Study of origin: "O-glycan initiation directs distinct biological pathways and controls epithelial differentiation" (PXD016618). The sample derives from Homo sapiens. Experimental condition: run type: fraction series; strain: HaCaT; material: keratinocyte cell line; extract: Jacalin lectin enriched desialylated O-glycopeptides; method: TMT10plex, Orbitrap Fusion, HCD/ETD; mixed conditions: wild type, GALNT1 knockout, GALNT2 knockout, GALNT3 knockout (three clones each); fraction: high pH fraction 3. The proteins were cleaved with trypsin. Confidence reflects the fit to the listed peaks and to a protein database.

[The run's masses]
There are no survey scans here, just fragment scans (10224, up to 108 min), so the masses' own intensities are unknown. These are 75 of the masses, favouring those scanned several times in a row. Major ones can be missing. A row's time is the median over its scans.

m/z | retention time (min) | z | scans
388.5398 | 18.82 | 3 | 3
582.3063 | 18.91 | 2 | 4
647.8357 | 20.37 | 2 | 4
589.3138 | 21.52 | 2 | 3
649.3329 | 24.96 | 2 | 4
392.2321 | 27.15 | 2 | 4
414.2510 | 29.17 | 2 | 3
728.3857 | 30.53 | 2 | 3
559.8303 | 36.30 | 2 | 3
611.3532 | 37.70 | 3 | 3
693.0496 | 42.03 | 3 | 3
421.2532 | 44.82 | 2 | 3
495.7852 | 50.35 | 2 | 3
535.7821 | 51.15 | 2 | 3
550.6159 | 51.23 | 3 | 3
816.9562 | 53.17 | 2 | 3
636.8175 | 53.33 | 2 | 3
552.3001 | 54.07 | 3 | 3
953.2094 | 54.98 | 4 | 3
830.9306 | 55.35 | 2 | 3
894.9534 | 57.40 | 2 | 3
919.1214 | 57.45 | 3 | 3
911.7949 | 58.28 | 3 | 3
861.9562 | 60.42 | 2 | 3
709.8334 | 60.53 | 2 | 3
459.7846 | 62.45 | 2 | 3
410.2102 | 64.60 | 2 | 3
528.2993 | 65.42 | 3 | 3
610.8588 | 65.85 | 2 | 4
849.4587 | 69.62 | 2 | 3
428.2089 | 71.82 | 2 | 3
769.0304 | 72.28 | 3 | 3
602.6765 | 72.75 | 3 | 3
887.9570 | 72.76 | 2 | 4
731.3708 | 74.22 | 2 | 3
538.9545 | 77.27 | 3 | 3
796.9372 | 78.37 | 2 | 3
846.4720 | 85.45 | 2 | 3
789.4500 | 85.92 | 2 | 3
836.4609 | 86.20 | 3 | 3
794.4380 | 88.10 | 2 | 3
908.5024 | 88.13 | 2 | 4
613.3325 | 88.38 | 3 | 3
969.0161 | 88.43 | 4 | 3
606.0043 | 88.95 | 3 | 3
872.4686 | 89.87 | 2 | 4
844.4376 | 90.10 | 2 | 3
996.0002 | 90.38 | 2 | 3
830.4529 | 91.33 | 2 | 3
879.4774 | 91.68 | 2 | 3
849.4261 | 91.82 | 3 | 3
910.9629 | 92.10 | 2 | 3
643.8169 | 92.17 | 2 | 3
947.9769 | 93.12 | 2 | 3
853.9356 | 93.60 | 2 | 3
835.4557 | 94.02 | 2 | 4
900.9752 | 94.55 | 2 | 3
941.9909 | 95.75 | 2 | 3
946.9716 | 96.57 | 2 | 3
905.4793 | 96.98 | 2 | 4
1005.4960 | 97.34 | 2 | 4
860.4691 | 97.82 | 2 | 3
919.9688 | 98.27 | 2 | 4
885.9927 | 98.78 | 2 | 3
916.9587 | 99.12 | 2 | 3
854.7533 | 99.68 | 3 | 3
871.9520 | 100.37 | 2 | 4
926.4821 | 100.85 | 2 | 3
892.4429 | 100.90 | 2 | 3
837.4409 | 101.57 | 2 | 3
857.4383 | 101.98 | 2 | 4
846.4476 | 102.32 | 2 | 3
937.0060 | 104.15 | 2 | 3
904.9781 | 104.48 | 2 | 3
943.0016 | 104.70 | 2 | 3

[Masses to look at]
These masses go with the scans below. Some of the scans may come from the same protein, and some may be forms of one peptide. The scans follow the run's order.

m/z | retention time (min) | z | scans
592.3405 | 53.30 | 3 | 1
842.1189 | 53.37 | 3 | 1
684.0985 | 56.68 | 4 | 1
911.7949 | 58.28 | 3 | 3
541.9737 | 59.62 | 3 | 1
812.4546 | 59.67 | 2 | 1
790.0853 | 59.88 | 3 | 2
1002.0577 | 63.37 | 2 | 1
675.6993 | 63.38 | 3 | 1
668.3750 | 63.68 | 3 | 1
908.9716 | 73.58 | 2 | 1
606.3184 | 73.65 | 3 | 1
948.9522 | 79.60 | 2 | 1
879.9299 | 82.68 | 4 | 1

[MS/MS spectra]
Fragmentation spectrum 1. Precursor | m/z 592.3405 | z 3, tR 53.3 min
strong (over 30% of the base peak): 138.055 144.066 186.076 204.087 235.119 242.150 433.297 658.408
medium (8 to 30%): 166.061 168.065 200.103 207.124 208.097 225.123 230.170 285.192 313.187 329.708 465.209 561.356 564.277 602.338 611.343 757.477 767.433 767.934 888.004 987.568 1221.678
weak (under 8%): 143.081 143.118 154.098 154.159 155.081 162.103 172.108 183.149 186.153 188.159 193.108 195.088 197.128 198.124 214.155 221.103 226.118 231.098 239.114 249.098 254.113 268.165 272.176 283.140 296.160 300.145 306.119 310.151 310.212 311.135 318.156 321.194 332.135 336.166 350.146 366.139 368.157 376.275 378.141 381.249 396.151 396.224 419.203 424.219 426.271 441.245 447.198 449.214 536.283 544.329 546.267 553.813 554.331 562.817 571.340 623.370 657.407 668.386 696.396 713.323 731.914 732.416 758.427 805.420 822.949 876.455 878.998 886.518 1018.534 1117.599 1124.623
Proposed peptide: LQAAGLPHTEVPQGK[TMT6plex] [0.99]
Matched peaks: internal AAG 200.103; a_2 214.155; b_2-NH3 225.123; cleaved tag 230.170; b_2 242.150; internal GLP 268.165; internal PQG 283.140; a_3 285.192; b_3-NH3 296.160; b_3 313.187; internal PHT-H2O 318.156; y_4-NH3²⁺ 321.194; y_4²⁺ 329.708; internal PHT 336.166; internal HTE-H2O 350.146; internal HTE 368.157; y_1 376.275; b_5-NH3 424.219; y_2 433.297; b_5 441.245; internal PHTE 465.209; y_3-NH3 544.329; y_8-H2O²⁺ 553.813; b_6 554.331; y_3 561.356; y_8²⁺ 562.817; internal PHTEV 564.277; y_9-H2O²⁺ 602.338; y_9²⁺ 611.343; y_4 658.408; y_11²⁺ 696.396; y_12²⁺ 731.914; y_12²⁺ 13C 732.416; y_5 757.477; y_13-H2O²⁺ 758.427; y_13²⁺ 767.433; y_13²⁺ 13C 767.934; y_14-NH3²⁺ 822.949; y_6 886.518; parent²⁺ 888.004; y_7 987.568; b_10 1018.534; b_11 1117.599; y_8 1124.623; y_9 1221.678

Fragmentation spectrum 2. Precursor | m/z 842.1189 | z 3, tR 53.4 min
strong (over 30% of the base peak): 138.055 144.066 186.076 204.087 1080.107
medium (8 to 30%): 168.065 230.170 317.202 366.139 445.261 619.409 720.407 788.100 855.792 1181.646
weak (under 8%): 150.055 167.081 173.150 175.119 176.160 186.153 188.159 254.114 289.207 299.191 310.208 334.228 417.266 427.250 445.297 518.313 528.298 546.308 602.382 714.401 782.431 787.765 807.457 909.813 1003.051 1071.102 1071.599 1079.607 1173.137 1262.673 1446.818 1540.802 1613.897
Proposed peptide: [TMT6plex]-SQTPAPSSEVVLDSK[TMT6plex]R + O-linked sugar of composition HexNAc1Hex1 (+365.132 Da) (site open) [0.90]
Matched peaks: HexNAc fragment oxonium 138.055; HexNAc fragment oxonium 144.066; HexNAc-2H2O oxonium 168.065; y_1 175.119; HexNAc-H2O oxonium 186.076; HexNAc oxonium 204.087; cleaved tag 230.170; a_1 289.207; y_3²⁺ 310.208; b_1 317.202; HexHexNAc oxonium 366.139; a_2 417.266; b_2-H2O 427.250; b_2 445.261; internal SK[TMT6plex] 445.297; a_3 518.313; b_3-H2O 528.298; b_3 546.308; y_3-NH3 602.382; y_3 619.409; b_5 714.401; Y0³⁺ 720.407; Y1³⁺ 788.100; y_13²⁺ 807.457; Y0²⁺ 1080.107; Y1²⁺ 1181.646; parent²⁺ 1262.673; b_13 1540.802; y_13 1613.897

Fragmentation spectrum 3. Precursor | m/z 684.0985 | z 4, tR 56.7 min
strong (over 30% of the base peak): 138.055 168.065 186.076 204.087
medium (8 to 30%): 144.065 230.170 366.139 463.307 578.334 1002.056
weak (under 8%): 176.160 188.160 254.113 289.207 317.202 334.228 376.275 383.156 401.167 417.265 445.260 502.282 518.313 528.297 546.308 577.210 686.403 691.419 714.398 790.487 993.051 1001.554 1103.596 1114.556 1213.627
Proposed peptide: [TMT6plex]-SQTPAPSSEVVLDSK[TMT6plex], carrying O-linked sugar of composition HexNAc2Hex2 (+730.264 Da) at an undetermined site [0.90]
Matched peaks: HexNAc fragment oxonium 138.055; HexNAc fragment oxonium 144.065; HexNAc-2H2O oxonium 168.065; HexNAc-H2O oxonium 186.076; HexNAc oxonium 204.087; cleaved tag 230.170; a_1 289.207; b_1 317.202; HexHexNAc oxonium 366.139; y_1 376.275; internal PSSE 401.167; a_2 417.265; b_2 445.260; y_2 463.307; a_3 518.313; b_3-H2O 528.297; b_3 546.308; y_3 578.334; a_5 686.403; y_4 691.419; b_5 714.398; y_5 790.487; Y0²⁺ 1002.056; Y1²⁺ 1103.596; b_9 1114.556; b_10 1213.627

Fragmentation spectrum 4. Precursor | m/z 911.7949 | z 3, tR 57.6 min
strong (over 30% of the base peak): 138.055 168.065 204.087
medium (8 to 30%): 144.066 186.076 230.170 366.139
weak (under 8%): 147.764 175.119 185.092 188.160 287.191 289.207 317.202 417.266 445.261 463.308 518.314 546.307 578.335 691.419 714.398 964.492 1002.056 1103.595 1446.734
Proposed peptide: [TMT6plex]-SQTPAPSSEVVLDSK[TMT6plex] + O-linked sugar of composition HexNAc2Hex2 (+730.264 Da) (site open) [0.90]
Matched peaks: HexNAc fragment oxonium 138.055; HexNAc fragment oxonium 144.066; HexNAc-2H2O oxonium 168.065; internal PS 185.092; HexNAc-H2O oxonium 186.076; HexNAc oxonium 204.087; cleaved tag 230.170; a_1 289.207; b_1 317.202; HexHexNAc oxonium 366.139; a_2 417.266; b_2 445.261; y_2 463.308; a_3 518.314; b_3 546.307; y_3 578.335; y_4 691.419; b_5 714.398; Y0²⁺ 1002.056; Y1²⁺ 1103.595

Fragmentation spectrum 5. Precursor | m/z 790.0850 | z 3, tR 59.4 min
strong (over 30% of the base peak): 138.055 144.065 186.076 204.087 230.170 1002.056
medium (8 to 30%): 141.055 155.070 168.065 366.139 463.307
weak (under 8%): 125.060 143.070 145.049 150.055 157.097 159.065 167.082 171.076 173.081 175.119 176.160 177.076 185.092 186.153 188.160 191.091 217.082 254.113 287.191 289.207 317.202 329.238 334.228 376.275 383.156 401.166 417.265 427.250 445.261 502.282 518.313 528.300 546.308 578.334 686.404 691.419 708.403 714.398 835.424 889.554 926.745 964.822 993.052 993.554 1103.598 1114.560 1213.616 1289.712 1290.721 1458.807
Proposed peptide: [TMT6plex]-SQTPAPSSEVVLDSK[TMT6plex] with O-linked sugar of composition HexNAc1Hex1 (+365.132 Da) (unlocalised) [0.90]
Matched peaks: HexNAc fragment oxonium 138.055; HexNAc fragment oxonium 144.065; internal PS-CO 157.097; internal PS-H2O 167.082; HexNAc-2H2O oxonium 168.065; internal PS 185.092; HexNAc-H2O oxonium 186.076; HexNAc oxonium 204.087; internal SE 217.082; cleaved tag 230.170; a_1 289.207; b_1 317.202; HexHexNAc oxonium 366.139; y_1 376.275; internal PSSE 401.166; a_2 417.265; b_2-H2O 427.250; b_2 445.261; y_2 463.307; a_3 518.313; b_3-H2O 528.300; b_3 546.308; y_3 578.334; a_5 686.404; y_4 691.419; b_5 714.398; y_6 889.554; Y0²⁺ 1002.056; Y1²⁺ 1103.598; b_9 1114.560; b_10 1213.616; y_10 1289.712; y_10 13C 1290.721

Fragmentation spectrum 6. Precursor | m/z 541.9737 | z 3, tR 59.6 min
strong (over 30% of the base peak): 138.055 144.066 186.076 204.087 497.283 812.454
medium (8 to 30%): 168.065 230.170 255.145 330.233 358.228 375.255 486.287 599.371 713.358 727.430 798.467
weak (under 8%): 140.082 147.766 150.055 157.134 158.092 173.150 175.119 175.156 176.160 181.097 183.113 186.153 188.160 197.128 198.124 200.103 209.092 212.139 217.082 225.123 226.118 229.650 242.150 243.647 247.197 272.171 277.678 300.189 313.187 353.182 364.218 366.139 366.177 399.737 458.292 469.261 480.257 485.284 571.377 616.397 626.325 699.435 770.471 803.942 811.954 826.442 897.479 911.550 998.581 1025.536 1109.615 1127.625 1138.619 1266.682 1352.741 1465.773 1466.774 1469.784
Proposed peptide: [TMT6plex]-QQLQALSEPQPR [0.99]
Matched peaks: y_1-NH3 158.092; y_1 175.119; cleaved tag 230.170; y_2-NH3 255.145; y_2 272.171; internal LQA 313.187; a_1 330.233; b_1 358.228; a_2 458.292; b_2-NH3 469.261; y_4-NH3 480.257; b_2 486.287; y_4 497.283; a_3 571.377; b_3 599.371; y_5 626.325; a_4 699.435; y_6 713.358; b_4 727.430; a_5 770.471; b_5 798.467; parent²⁺ 812.454; y_7 826.442; y_8 897.479; b_6 911.550; b_7 998.581; y_9 1025.536; b_8-H2O 1109.615; b_8 1127.625; y_10 1138.619; y_11 1266.682; b_10 1352.741

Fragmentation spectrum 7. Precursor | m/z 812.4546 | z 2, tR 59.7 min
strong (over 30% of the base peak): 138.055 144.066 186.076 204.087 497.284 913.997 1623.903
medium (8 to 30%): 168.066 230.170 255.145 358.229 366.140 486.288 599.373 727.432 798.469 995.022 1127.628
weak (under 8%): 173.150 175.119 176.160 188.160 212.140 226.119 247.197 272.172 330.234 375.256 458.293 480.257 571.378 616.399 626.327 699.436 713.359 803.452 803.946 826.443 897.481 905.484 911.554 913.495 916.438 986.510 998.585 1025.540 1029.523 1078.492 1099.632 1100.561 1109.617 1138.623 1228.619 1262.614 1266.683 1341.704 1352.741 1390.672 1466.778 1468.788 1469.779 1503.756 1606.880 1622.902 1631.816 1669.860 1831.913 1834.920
The same neutral mass as scan 6, in a different charge state and at about the same time. Shared peaks include that scan's y_4, y_5, y_6, y_7, y_8, y_9, y_10 and y_11.
Proposed peptide: [TMT6plex]-QQLQALSEPQPR [0.99]
Matched peaks: y_1 175.119; cleaved tag 230.170; y_2-NH3 255.145; y_2 272.172; a_1 330.234; b_1 358.229; a_2 458.293; y_4-NH3 480.257; b_2 486.288; y_4 497.284; a_3 571.378; b_3 599.373; y_5 626.327; a_4 699.436; y_6 713.359; b_4 727.432; b_5 798.469; parent-H2O²⁺ 803.452; parent-NH3²⁺ 803.946; y_7 826.443; y_8 897.481; b_6 911.554; b_7 998.585; y_9 1025.540; a_8 1099.632; b_8-H2O 1109.617; b_8 1127.628; y_10 1138.623; y_11 1266.683; b_10 1352.741; parent 1623.903

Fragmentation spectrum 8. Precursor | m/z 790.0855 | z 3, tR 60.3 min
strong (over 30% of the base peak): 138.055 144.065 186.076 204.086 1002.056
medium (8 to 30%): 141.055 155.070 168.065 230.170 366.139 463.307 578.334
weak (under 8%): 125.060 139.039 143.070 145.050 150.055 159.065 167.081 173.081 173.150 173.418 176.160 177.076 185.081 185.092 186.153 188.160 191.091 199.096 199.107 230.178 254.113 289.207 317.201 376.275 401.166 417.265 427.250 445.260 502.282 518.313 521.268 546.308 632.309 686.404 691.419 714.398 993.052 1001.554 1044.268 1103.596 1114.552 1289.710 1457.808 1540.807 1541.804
Proposed peptide: [TMT6plex]-SQTPAPSSEVVLDSK[TMT6plex] plus O-linked sugar of composition HexNAc1Hex1 (+365.132 Da), site not determined [0.90]
Matched peaks: HexNAc fragment oxonium 138.055; HexNAc fragment oxonium 144.065; internal PS-H2O 167.081; HexNAc-2H2O oxonium 168.065; internal PS 185.092; HexNAc-H2O oxonium 186.076; internal TP 199.107; HexNAc oxonium 204.086; cleaved tag 230.170; a_1 289.207; b_1 317.201; HexHexNAc oxonium 366.139; y_1 376.275; internal PSSE 401.166; a_2 417.265; b_2-H2O 427.250; b_2 445.260; y_2 463.307; a_3 518.313; b_3 546.308; y_3 578.334; a_5 686.404; y_4 691.419; b_5 714.398; Y0²⁺ 1002.056; Y1²⁺ 1103.596; b_9 1114.552; y_10 1289.710; y_12 1457.808; b_13 1540.807; b_13 13C 1541.804

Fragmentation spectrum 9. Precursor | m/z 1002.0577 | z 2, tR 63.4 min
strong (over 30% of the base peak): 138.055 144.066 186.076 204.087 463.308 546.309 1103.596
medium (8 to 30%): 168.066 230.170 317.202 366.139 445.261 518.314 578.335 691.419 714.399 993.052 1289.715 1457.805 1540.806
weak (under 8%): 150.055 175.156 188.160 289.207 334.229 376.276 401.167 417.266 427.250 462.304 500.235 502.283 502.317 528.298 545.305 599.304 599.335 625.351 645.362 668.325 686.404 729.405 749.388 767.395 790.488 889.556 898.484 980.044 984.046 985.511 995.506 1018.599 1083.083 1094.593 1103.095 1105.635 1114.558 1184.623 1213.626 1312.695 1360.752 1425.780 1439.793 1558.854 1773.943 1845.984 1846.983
Proposed peptide: [TMT6plex]-SQTPAPSSEVVLDSK[TMT6plex] [0.99]
Matched peaks: cleaved tag 230.170; a_1 289.207; b_1 317.202; y_1 376.276; internal PSSE 401.167; a_2 417.266; b_2-H2O 427.250; b_2 445.261; y_2 463.308; internal PSSEV 500.235; a_3 518.314; b_3-H2O 528.298; b_3 546.309; y_3 578.335; internal PSSEVV 599.304; b_4-H2O 625.351; y_10²⁺ 645.362; a_5 686.404; y_4 691.419; b_5 714.399; y_12²⁺ 729.405; y_5 790.488; y_6 889.556; b_7 898.484; b_8 985.511; parent-H2O²⁺ 993.052; y_7 1018.599; y_8 1105.635; b_9 1114.558; b_10 1213.626; y_10 1289.715; b_11 1312.695; y_11 1360.752; b_12 1425.780; y_12-H2O 1439.793; y_12 1457.805; b_13 1540.806; y_13 1558.854

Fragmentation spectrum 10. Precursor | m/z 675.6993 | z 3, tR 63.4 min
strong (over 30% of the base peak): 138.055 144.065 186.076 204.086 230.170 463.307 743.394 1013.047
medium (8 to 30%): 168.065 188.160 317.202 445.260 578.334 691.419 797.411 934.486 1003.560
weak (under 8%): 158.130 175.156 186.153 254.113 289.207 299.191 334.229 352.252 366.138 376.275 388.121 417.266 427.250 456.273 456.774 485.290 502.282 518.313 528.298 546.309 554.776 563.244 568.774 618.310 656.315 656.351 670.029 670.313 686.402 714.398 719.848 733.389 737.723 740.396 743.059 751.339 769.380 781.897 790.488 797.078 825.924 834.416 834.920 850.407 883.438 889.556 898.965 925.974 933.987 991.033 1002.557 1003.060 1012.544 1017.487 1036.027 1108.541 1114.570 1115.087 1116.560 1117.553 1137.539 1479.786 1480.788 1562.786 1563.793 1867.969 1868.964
Against scan 9, the neutral mass is about 21.98 Da heavier. Shared peaks include that scan's b_3, b_5, y_1, y_2, y_3, y_4, y_5 and y_6. Moved by the same mass, divided by the ion's charge: that scan's b_13 to 1562.786, y_10²⁺ to 656.351, y_12 to 1479.786, y_12²⁺ to 740.396.
Proposed peptide: [TMT6plex]-SQTPAPSSEVVLDSK[TMT6plex] plus a sodium ion in place of a proton (+21.982 Da), site not determined [0.90]
Matched peaks: cleaved tag 230.170; a_1 289.207; b_1 317.202; y_1 376.275; a_2 417.266; b_2-H2O 427.250; b_2 445.260; y_2 463.307; a_3 518.313; b_3-H2O 528.298; b_3 546.309; y_3 578.334; y_10²⁺ 656.351; parent-NH3³⁺ 670.029; a_5 686.402; y_4 691.419; b_5 714.398; y_12²⁺ 740.396; y_5 790.488; y_6 889.556; parent²⁺ 1013.047; y_12 1479.786; y_12 13C 1480.788; b_13 1562.786; y_13-NH3 1563.793

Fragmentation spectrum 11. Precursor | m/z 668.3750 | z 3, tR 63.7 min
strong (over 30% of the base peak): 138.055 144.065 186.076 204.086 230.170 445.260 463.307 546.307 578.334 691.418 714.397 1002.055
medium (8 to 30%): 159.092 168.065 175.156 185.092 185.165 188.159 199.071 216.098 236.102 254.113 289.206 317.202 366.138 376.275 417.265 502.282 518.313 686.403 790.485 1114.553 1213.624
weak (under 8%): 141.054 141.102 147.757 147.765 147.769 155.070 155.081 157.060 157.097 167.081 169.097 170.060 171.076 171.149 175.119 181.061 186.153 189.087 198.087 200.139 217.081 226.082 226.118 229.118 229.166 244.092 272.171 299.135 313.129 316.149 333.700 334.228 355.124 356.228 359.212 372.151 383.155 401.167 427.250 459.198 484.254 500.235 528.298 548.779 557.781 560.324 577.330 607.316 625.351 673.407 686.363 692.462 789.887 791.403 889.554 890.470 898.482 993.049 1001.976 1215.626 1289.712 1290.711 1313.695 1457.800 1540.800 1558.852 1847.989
The same neutral mass as scan 9, at another charge and at about the same time. Shared peaks include that scan's y_2, y_3, y_4, y_5, y_6, y_10, y_12 and y_13.
Proposed peptide: [TMT6plex]-SQTPAPSSEVVLDSK[TMT6plex] [0.99]
Matched peaks: cleaved tag 230.170; a_1 289.206; internal SEV 316.149; b_1 317.202; y_1 376.275; internal PSSE 401.167; a_2 417.265; b_2-H2O 427.250; b_2 445.260; y_2 463.307; internal PSSEV 500.235; a_3 518.313; b_3-H2O 528.298; b_3 546.307; y_3-H2O 560.324; y_3 578.334; b_4-H2O 625.351; y_4-H2O 673.407; a_5 686.403; y_4 691.418; b_5 714.397; y_5 790.485; y_6 889.554; b_7 898.482; parent²⁺ 1002.055; b_9 1114.553; b_10 1213.624; y_10 1289.712; y_12 1457.800; b_13 1540.800; y_13 1558.852

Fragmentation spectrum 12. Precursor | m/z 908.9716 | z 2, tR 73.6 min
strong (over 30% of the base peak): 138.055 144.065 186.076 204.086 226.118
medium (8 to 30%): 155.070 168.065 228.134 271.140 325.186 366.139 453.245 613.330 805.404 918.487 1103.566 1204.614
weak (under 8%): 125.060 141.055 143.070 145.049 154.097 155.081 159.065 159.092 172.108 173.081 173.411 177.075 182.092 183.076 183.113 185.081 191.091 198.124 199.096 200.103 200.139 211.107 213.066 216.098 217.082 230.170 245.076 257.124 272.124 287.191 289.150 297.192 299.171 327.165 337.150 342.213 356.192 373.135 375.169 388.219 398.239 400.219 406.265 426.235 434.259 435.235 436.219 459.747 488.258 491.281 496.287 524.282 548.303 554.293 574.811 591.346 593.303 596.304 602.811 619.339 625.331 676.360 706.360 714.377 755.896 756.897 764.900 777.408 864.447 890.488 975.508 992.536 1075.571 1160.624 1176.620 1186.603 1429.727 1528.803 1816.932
Proposed peptide: [TMT6plex]-GFGGAGELGQTPQVQAA [0.99]
Matched peaks: cleaved tag 230.170; y_3-H2O 271.140; y_3-NH3 272.124; b_1 287.191; y_3 289.150; y_4 388.219; a_2 406.265; b_2 434.259; b_3 491.281; b_4 548.303; a_5 591.346; y_6-NH3 596.304; y_6 613.330; b_5 619.339; b_6 676.360; y_7 714.377; a_7 777.408; b_7 805.404; a_8 890.488; b_8 918.487; b_9 975.508; a_10 1075.571; b_10 1103.566; a_11 1176.620; b_11-H2O 1186.603; b_11 1204.614; b_13 1429.727; b_14 1528.803; parent 1816.932

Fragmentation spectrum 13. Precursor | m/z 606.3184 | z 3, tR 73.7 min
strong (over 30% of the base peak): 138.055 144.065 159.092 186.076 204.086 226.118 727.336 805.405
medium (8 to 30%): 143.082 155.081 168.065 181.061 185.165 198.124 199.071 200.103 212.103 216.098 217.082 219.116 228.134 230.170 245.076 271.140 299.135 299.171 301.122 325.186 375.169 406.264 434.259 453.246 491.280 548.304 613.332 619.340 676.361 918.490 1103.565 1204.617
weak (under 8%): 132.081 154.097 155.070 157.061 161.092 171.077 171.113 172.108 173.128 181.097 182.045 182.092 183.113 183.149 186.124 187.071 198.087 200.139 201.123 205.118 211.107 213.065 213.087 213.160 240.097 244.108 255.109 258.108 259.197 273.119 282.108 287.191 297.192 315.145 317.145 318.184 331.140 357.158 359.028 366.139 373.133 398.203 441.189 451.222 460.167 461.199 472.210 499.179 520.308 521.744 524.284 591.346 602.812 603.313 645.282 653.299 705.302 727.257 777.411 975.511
Same neutral mass as scan 12, at another charge and at about the same time. The peaks in common include scan 12's b_5, b_6, b_7, b_8, b_9, b_10, b_11 and y_6.
Proposed peptide: [TMT6plex]-GFGGAGELGQTPQVQAA [0.90]
Matched peaks: y_2-H2O 143.082; y_2 161.092; cleaved tag 230.170; a_1 259.197; y_3-H2O 271.140; b_1 287.191; a_2 406.264; b_2 434.259; b_3 491.280; a_4 520.308; b_4 548.304; a_5 591.346; y_6 613.332; b_5 619.340; b_6 676.361; a_7 777.411; b_7 805.405; b_8 918.490; b_9 975.511; b_10 1103.565; b_11 1204.617

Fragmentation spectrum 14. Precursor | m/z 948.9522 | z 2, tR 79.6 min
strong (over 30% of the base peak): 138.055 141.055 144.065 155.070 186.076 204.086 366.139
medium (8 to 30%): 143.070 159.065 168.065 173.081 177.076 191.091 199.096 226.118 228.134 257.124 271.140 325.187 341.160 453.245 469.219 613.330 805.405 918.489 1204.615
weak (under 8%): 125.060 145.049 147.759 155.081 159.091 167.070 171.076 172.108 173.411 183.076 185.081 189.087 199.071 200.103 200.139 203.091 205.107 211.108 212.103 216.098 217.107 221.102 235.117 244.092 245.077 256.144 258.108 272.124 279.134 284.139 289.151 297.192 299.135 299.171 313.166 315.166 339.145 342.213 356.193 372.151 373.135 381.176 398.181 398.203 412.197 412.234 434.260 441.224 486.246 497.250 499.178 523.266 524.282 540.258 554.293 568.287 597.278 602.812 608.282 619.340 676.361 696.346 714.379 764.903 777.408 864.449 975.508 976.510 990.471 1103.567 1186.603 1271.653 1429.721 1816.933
Relative to scan 13, this peptide measures about 79.96 Da heavier. Recurring here: scan 13's b_2, b_5, b_6, b_7, b_8, b_9, b_10 and y_6.
Proposed peptide: [TMT6plex]-GFGGAGELGQT[Phospho]PQVQAA [0.80]
Matched peaks: y_3-H2O 271.140; y_3-NH3 272.124; y_3 289.151; b_2 434.260; y_6 613.330; b_5 619.340; b_6 676.361; a_7 777.408; b_7 805.405; b_8 918.489; b_9 975.508; b_9 13C 976.510; b_10 1103.567; b_11-H3PO4 1186.603

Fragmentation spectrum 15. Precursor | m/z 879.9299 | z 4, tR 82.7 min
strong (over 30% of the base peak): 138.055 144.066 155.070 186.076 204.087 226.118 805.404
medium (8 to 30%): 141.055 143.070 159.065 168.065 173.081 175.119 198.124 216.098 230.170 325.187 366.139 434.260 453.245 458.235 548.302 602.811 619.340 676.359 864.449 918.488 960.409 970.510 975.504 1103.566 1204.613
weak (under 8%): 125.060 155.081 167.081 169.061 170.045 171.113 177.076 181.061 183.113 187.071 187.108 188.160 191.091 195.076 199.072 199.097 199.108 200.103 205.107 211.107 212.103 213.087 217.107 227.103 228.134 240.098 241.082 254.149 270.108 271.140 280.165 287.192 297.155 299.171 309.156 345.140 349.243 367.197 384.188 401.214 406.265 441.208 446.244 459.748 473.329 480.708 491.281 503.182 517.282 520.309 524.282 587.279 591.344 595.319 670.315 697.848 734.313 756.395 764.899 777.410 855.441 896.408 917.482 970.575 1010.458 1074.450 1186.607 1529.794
Proposed peptide: [TMT6plex]-GFGGAGELGQTPQVQAALSVSQENPEM[Oxidation]EGPER as its M+1 isotope [0.99]
Matched peaks: y_1 175.119; cleaved tag 230.170; internal QAA 271.140; b_1 287.192; internal LGQ 299.171; internal PQV 325.187; internal SQE 345.140; y_3-NH3 384.188; y_3 401.214; a_2 406.265; b_2 434.260; y_4-NH3 441.208; internal PQVQ 453.245; y_4 458.235; y_8²⁺ 480.708; b_3 491.281; internal PEM[Oxidation]E 503.182; a_4 520.309; internal PQVQA 524.282; b_4 548.302; y_5 587.279; a_5 591.344; internal PQVQAA 595.319; b_5 619.340; y_6-CH4SO 670.315; b_6 676.359; y_6 734.313; a_7 777.410; b_7 805.404; y_8-CH4SO 896.408; b_8 918.488; y_8 960.409; b_9 975.504; y_9-CH4SO 1010.458; y_9 1074.450; b_10 1103.566; b_11-H2O 1186.607; b_11 1204.613

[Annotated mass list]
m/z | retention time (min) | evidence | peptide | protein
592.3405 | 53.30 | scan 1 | LQAAGLPHTEVPQGK[TMT6plex] | GOLM1
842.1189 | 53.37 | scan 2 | [TMT6plex]-SQTPAPSSEVVLDSK[TMT6plex]R + O-linked sugar of composition HexNAc1Hex1 (+365.132 Da) (site open) | GOLM1
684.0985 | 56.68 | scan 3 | [TMT6plex]-SQTPAPSSEVVLDSK[TMT6plex] plus O-linked sugar of composition HexNAc2Hex2 (+730.264 Da), site not determined | GOLM1
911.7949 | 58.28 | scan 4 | [TMT6plex]-SQTPAPSSEVVLDSK[TMT6plex] plus O-linked sugar of composition HexNAc2Hex2 (+730.264 Da), site not determined | GOLM1
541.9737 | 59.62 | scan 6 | [TMT6plex]-QQLQALSEPQPR | GOLM1
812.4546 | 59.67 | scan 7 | [TMT6plex]-QQLQALSEPQPR | GOLM1
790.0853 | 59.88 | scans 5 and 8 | [TMT6plex]-SQTPAPSSEVVLDSK[TMT6plex] plus O-linked sugar of composition HexNAc1Hex1 (+365.132 Da), site not determined | GOLM1
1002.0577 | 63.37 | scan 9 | [TMT6plex]-SQTPAPSSEVVLDSK[TMT6plex] | GOLM1
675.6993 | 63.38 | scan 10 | [TMT6plex]-SQTPAPSSEVVLDSK[TMT6plex] with a sodium ion in place of a proton (+21.982 Da); the site is not settled | GOLM1
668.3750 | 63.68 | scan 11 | [TMT6plex]-SQTPAPSSEVVLDSK[TMT6plex] | GOLM1
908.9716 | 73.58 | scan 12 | [TMT6plex]-GFGGAGELGQTPQVQAA | GOLM1
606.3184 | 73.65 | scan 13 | [TMT6plex]-GFGGAGELGQTPQVQAA | GOLM1
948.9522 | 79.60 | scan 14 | [TMT6plex]-GFGGAGELGQT[Phospho]PQVQAA (uncertain) | GOLM1, if the peptide is right
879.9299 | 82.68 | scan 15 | [TMT6plex]-GFGGAGELGQTPQVQAALSVSQENPEM[Oxidation]EGPER as its M+1 isotope | GOLM1

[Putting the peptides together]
- Scans 1, 2, 3, 4, 5, 6, 7, 8, 9, 10, 11, 12, 13 and 15: 6 peptides of Golgi membrane protein 1 (GOLM1, Q8NBJ4). These scans cover residues 198-224, 233-248 and 289-320 of its 401 residues. Scan 14 may belong here too.